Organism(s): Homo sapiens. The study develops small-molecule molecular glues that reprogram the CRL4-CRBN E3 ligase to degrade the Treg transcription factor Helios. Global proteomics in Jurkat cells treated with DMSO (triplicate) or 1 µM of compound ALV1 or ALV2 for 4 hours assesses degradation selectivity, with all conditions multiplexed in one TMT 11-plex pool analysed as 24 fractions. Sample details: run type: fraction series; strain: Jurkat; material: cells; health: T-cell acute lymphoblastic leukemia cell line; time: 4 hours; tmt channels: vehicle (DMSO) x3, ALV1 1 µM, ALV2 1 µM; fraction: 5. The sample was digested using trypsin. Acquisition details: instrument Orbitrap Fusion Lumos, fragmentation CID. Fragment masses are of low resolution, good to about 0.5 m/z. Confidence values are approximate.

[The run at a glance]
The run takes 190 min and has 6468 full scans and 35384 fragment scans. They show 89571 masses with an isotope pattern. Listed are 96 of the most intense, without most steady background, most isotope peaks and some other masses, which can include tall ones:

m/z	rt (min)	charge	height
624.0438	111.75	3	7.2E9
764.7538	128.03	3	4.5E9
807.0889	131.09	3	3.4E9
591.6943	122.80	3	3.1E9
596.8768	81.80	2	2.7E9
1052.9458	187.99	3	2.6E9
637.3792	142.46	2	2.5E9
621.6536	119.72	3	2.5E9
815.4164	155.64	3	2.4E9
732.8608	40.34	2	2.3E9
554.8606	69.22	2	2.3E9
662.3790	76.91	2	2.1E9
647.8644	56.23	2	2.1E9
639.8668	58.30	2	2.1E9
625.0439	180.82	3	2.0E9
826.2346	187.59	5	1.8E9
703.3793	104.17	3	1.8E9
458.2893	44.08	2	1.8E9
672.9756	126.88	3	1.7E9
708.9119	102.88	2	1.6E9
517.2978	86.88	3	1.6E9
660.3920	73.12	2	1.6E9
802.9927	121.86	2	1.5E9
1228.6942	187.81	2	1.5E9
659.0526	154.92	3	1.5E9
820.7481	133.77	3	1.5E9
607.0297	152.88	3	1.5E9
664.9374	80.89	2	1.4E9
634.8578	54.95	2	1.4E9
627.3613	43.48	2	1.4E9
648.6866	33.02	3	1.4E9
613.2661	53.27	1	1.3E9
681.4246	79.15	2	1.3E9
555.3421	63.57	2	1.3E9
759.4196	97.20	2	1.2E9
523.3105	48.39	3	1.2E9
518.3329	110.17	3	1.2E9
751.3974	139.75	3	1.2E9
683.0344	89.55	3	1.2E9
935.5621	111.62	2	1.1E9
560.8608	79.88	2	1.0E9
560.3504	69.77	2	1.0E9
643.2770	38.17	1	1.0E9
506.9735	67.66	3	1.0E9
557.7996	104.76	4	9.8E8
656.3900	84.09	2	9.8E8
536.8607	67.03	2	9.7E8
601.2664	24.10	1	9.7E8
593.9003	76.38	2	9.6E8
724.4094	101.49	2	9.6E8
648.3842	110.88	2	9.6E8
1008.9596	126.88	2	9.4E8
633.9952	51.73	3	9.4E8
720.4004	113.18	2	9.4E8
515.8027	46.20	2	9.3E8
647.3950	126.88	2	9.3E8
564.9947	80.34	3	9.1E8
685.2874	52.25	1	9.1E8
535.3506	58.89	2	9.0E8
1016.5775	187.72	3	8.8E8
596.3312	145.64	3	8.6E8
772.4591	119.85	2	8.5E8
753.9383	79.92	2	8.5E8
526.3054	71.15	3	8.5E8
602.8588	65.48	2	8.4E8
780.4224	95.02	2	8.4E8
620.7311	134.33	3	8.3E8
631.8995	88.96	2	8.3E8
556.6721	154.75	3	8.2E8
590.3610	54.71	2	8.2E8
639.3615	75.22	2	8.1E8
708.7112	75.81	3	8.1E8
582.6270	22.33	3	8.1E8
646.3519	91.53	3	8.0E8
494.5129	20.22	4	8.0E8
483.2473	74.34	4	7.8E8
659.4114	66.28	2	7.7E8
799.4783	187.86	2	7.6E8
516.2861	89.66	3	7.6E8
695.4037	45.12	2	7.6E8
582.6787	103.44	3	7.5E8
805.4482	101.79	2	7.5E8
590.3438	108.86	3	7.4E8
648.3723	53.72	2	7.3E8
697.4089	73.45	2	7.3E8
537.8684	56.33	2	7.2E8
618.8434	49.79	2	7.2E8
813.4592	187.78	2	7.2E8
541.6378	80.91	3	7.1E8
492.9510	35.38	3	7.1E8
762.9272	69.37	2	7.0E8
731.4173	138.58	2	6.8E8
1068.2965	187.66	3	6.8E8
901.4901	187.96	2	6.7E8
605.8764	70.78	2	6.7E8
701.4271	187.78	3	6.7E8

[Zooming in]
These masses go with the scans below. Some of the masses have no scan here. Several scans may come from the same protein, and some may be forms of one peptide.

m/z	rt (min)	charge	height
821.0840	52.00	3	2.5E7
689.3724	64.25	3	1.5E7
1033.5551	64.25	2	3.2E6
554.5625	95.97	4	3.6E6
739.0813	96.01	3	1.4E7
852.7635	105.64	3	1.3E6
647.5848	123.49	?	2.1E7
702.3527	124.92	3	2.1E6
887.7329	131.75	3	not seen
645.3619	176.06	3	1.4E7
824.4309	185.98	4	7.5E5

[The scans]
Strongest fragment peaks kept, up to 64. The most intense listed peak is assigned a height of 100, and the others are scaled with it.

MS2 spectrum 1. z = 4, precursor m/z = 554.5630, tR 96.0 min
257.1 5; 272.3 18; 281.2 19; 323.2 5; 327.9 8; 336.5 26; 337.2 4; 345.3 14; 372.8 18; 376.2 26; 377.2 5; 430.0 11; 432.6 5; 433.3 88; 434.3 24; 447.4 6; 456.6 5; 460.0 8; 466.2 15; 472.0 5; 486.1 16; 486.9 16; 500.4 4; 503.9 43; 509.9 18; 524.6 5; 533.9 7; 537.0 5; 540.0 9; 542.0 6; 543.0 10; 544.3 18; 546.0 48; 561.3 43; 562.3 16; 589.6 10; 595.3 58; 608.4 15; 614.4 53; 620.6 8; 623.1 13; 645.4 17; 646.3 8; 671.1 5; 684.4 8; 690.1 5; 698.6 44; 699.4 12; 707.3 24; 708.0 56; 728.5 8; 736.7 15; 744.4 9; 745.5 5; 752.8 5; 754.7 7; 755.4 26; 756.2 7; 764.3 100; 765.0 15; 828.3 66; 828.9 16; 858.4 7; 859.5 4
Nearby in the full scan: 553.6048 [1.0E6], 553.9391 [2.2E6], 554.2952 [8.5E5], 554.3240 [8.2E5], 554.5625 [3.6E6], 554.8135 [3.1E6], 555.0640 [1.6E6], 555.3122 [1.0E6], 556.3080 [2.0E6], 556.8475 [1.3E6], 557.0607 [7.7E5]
Peptide: (tmt)-GVTSAVNIMHSSLQQGK(tmt) (prob. 0.99)
Peak identities: 376.2 y_1, 433.3 y_2, 561.3 y_3, 281.2 y_3++, 345.3 y_4++, 623.1 y_9++, 736.7 y_11++, 645.4 b_5, 744.4 b_6, 858.4 b_7, 707.3 b_12++, 764.3 b_13++, 828.3 b_14++, 544.3 y_3-NH3, 543.0 b_9-H2O++, 377.2 y_1 13C, 434.3 y_2 13C, 562.3 y_3 13C, 646.3 b_5 13C, 745.5 b_6 13C, 859.5 b_7 13C

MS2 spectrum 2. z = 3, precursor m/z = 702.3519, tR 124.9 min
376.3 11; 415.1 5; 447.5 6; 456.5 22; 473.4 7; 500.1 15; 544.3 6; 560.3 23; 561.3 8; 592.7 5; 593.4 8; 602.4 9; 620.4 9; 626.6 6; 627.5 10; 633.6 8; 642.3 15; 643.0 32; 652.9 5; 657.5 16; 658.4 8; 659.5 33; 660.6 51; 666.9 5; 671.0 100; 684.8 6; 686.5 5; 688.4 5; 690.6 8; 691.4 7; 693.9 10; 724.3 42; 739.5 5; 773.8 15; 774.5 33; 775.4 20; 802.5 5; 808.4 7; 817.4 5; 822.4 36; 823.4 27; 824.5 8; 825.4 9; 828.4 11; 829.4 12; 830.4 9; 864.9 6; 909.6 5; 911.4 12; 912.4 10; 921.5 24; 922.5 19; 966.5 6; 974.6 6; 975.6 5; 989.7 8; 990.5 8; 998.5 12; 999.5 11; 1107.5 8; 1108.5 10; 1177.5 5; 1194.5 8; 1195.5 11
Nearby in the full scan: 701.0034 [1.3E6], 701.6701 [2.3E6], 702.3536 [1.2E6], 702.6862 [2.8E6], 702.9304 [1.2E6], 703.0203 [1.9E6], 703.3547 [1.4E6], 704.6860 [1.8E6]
Peptide: (tmt)-WQYDVWSHDVSLANR (prob. 0.99)
Peak identities: 473.4 y_4, 560.3 y_5, 659.5 y_6, 774.5 y_7, 911.4 y_8, 456.5 y_8++, 998.5 y_9, 500.1 y_9++, 544.3 b_2, 822.4 b_4, 921.5 b_5, 1107.5 b_6, 1194.5 b_7, 724.3 b_9++, 773.8 b_10++, 1177.5 b_7-NH3, 657.5 b_8-H2O++, 642.3 y_11++ or y_6-NH3, 561.3 y_5 13C, 775.4 y_7 13C

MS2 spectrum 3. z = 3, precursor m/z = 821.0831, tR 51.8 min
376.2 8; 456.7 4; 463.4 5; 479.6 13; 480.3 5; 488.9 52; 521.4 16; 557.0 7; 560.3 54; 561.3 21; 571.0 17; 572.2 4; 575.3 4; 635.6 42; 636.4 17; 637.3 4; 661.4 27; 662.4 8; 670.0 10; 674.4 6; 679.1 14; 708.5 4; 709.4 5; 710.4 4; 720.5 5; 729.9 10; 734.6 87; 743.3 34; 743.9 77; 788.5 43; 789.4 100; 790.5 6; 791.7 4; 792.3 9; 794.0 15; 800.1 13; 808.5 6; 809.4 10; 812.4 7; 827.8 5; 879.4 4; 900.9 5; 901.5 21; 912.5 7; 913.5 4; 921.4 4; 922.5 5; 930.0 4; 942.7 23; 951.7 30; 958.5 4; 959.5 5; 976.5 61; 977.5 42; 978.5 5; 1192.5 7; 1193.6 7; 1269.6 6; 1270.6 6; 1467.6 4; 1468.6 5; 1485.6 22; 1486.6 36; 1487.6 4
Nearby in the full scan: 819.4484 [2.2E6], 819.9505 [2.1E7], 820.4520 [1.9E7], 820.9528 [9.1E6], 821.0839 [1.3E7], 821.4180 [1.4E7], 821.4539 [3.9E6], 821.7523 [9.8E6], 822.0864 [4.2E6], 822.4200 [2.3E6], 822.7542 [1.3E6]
Peptide: (tmt)-TMIVHDDVESEPAM(ox)TPSK(tmt) (prob. 0.99)
Peak identities: 376.2 y_1, 463.4 y_2, 560.3 y_3, 808.5 y_5, 879.4 y_6, 976.5 y_7, 488.9 y_7++, 1192.5 y_9, 575.3 b_3, 674.4 b_4, 521.4 b_7++, 571.0 b_8++, 1269.6 b_9, 635.6 b_9++, 679.1 b_10++, 1485.6 b_11, 743.3 b_11++, 792.3 b_12++, 900.9 b_14++, 951.7 b_15++, 958.5 y_7-H2O, 959.5 y_7-NH3, 670.0 b_10-H2O++, 734.6 b_11-H2O++, 942.7 b_15-H2O++, 661.4 y_4 or y_10++, 561.3 y_3 13C, 977.5 y_7 13C, 1193.6 y_9 13C, 1270.6 b_9 13C

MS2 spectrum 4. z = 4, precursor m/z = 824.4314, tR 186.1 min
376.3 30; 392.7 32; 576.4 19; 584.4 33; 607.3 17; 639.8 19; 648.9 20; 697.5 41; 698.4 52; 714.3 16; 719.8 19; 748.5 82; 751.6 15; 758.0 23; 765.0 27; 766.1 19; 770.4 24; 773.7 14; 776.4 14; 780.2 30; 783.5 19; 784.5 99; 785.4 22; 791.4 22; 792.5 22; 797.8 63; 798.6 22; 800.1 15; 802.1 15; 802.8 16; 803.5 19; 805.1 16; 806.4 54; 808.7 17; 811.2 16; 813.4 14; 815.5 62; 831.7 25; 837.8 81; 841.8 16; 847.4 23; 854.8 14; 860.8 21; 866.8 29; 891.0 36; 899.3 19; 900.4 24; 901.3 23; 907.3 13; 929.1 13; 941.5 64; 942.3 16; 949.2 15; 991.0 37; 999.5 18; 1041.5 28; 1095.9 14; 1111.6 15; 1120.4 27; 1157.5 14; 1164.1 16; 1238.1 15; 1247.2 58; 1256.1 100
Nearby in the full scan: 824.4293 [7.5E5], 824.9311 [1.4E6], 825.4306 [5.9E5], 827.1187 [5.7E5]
Peptide: (tmt)-LLQISPSSGTTVTSVVGFSC(cam)DGMRPEAIR (prob. 0.99)
Peak identities: 719.8 y_12++, 748.5 y_13++, 797.8 y_14++, 847.4 y_15++, 891.0 y_16++, 941.5 y_17++, 991.0 y_18++, 1041.5 y_19++, 1120.4 y_21++, 1164.1 y_22++, 1256.1 y_24++, 837.8 y_24+++, 584.4 b_3, 697.5 b_4, 784.5 b_5, 900.4 b_16++, 929.1 b_17++, 785.4 b_5 13C

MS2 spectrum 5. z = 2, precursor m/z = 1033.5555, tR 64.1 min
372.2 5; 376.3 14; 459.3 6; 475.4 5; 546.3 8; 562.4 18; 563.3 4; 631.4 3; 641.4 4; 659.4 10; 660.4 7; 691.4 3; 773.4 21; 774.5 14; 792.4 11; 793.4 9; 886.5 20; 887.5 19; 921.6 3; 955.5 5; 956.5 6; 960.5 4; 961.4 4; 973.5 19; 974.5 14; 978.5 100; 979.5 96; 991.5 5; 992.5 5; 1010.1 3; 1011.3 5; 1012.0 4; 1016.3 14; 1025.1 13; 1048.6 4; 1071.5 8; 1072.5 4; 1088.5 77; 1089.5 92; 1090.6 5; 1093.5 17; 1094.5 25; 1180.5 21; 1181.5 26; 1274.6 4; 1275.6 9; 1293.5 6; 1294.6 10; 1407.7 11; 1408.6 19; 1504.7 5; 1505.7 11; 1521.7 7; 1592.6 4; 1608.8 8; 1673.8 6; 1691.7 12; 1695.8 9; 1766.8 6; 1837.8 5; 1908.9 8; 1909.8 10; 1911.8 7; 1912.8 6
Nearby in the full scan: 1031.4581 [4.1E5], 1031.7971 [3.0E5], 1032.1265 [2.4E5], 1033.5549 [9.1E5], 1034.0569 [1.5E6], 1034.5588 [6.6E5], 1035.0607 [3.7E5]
Peptide: (tmt)-AASSLNLSN(deam)GETESVK(tmt) (prob. 0.99)
Peak identities: 376.3 y_1, 475.4 y_2, 562.4 y_3, 691.4 y_4, 792.4 y_5, 921.6 y_6, 978.5 y_7, 1093.5 y_8, 1180.5 y_9, 1293.5 y_10, 1407.7 y_11, 372.2 b_2, 459.3 b_3, 546.3 b_4, 659.4 b_5, 773.4 b_6, 886.5 b_7, 973.5 b_8, 1088.5 b_9, 1274.6 b_11, 1504.7 b_13, 960.5 y_7-H2O, 1275.6 y_10-H2O, 641.4 b_5-H2O, 955.5 b_8-H2O, 956.5 b_8-NH3, 1071.5 b_9-NH3, 1673.8 b_15-NH3, 631.4 a_5, 563.3 y_3 13C, 974.5 b_8 13C, 1072.5 b_9-NH3 13C

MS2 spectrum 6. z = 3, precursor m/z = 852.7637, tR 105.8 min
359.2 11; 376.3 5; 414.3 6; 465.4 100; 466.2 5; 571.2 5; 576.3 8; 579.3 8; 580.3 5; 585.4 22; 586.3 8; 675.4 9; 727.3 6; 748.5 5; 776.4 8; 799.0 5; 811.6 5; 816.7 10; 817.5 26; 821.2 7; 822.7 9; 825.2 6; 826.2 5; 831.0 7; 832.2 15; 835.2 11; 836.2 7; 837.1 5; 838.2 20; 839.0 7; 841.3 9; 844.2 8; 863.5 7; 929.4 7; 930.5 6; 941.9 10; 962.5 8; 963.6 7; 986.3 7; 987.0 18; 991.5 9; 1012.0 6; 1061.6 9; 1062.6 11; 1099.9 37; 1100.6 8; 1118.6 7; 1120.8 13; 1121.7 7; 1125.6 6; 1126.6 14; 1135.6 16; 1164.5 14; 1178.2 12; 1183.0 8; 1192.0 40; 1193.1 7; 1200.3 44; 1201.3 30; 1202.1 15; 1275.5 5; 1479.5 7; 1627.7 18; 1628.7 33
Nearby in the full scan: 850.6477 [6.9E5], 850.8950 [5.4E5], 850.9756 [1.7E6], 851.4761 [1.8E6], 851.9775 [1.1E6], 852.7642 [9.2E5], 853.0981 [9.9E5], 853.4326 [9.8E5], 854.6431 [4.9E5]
Relative to scan 4, the neutral mass is about 738.43 Da lighter. Recurring here: that scan's y_17++, y_18++ and y_21++.
Peptide: (tmt)-SGTTVTSVVGFSC(cam)DGMRPEAIR (prob. 0.99)
Peak identities: 359.2 y_3, 585.4 y_5, 929.4 y_8, 465.4 y_8++, 941.9 y_17++, 991.5 y_18++, 1120.8 y_21++, 576.3 b_4, 675.4 b_5, 776.4 b_6, 863.5 b_7, 962.5 b_8, 1061.6 b_9, 1118.6 b_10, 1627.7 b_14, 987.0 b_17++, 1099.9 b_19++, 1192.0 b_21++, 1100.6 b_10-H2O, 1183.0 b_21-H2O++ or b_21-NH3++, 586.3 y_5 13C, 963.6 b_8 13C

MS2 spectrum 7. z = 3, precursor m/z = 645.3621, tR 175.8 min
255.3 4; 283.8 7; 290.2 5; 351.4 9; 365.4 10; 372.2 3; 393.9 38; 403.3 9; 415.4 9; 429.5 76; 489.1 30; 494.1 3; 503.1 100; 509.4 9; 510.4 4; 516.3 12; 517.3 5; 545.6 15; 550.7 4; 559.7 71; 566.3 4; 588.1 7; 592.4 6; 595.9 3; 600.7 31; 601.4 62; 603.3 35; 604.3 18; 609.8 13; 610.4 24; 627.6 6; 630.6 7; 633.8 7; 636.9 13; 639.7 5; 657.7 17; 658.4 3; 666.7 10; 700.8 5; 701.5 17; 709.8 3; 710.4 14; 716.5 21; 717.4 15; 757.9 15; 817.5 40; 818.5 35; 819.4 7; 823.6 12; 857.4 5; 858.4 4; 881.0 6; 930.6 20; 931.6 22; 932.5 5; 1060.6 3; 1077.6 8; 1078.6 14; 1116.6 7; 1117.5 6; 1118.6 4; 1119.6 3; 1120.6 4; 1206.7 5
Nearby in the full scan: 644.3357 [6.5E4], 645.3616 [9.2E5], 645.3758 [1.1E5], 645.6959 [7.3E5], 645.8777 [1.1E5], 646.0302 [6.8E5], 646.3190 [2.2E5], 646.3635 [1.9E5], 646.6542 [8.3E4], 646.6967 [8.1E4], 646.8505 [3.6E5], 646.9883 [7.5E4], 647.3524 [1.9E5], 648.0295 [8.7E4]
Peptide: (tmt)-AAHGYGAFLTLSILDR (prob. 0.99)
Peak identities: 290.2 y_2, 403.3 y_3, 516.3 y_4, 603.3 y_5, 716.5 y_6, 817.5 y_7, 930.6 y_8, 1077.6 y_9, 545.6 y_15+++, 372.2 b_2, 509.4 b_3, 255.3 b_3++, 566.3 b_4, 283.8 b_4++, 365.4 b_5++, 393.9 b_6++, 857.4 b_7, 429.5 b_7++, 503.1 b_8++, 559.7 b_9++, 609.8 b_10++, 666.7 b_11++, 710.4 b_12++, 1060.6 y_9-NH3, 600.7 b_10-H2O++, 657.7 b_11-H2O++, 510.4 b_3 13C, 517.3 y_4 13C

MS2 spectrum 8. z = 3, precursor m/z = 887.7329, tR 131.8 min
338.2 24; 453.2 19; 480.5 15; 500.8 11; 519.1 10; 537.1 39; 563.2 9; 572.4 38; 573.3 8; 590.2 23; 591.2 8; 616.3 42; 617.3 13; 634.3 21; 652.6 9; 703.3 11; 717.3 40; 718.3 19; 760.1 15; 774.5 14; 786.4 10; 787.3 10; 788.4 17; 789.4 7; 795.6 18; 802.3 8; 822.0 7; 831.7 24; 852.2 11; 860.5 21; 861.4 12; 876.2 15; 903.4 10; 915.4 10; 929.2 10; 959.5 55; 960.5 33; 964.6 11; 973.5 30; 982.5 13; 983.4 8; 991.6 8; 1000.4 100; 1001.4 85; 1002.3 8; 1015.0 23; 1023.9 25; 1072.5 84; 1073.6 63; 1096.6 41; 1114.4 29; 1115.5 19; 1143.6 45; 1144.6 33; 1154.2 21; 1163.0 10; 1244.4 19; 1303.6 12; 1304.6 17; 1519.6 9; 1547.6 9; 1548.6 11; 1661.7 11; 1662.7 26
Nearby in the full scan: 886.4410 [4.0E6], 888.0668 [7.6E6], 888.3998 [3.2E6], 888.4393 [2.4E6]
Peptide: (tmt)-WM(ox)APEVIAC(cam)DENPDATYDYR (prob. 0.98)
Peak identities: 338.2 y_2, 453.2 y_3, 616.3 y_4, 717.3 y_5, 788.4 y_6, 903.4 y_7, 1000.4 y_8, 500.8 y_8++, 1114.4 y_9, 760.1 y_12++, 795.6 y_13++, 852.2 y_14++, 563.2 b_2, 634.3 b_3, 860.5 b_5, 959.5 b_6, 480.5 b_6++, 1072.5 b_7, 1143.6 b_8, 572.4 b_8++, 1303.6 b_9, 1547.6 b_11, 774.5 b_11++, 1661.7 b_12, 831.7 b_12++, 1023.9 b_16++, 1163.0 b_18++, 1244.4 b_19++, 982.5 y_8-H2O, 786.4 y_13-H2O++, 617.3 y_4 13C, 718.3 y_5 13C, 789.4 y_6 13C, 861.4 b_5 13C, 960.5 b_6 13C, 1073.6 b_7 13C, 1115.5 y_9 13C, 1144.6 b_8 13C

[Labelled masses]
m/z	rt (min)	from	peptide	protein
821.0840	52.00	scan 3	(tmt)-TMIVHDDVESEPAM(ox)TPSK(tmt)	MAP4K4
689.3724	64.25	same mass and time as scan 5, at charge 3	(tmt)-AASSLNLSN(deam)GETESVK(tmt)	MAP4K4
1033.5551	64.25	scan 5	(tmt)-AASSLNLSN(deam)GETESVK(tmt)	MAP4K4
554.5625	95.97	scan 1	(tmt)-GVTSAVNIMHSSLQQGK(tmt)	COG4
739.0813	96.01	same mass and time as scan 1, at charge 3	(tmt)-GVTSAVNIMHSSLQQGK(tmt)	COG4
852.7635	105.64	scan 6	(tmt)-SGTTVTSVVGFSC(cam)DGMRPEAIR	MAP4K4
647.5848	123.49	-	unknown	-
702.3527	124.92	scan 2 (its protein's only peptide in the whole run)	(tmt)-WQYDVWSHDVSLANR	ADCY7 (rests on one peptide)
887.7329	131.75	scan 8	(tmt)-WM(ox)APEVIAC(cam)DENPDATYDYR	MAP4K4 (or a close relative)
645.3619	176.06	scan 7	(tmt)-AAHGYGAFLTLSILDR	PSMB2
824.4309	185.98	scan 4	(tmt)-LLQISPSSGTTVTSVVGFSC(cam)DGMRPEAIR	MAP4K4

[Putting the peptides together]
- Scans 3, 4, 5, 6 and 8: 5 peptides of Mitogen-activated protein kinase kinase kinase kinase 4 (MAP4K4, O95819). These scans cover residues 194-213, 798-831 and 864-892 of its 1239 residues. 1 of the peptides could also come from a close relative.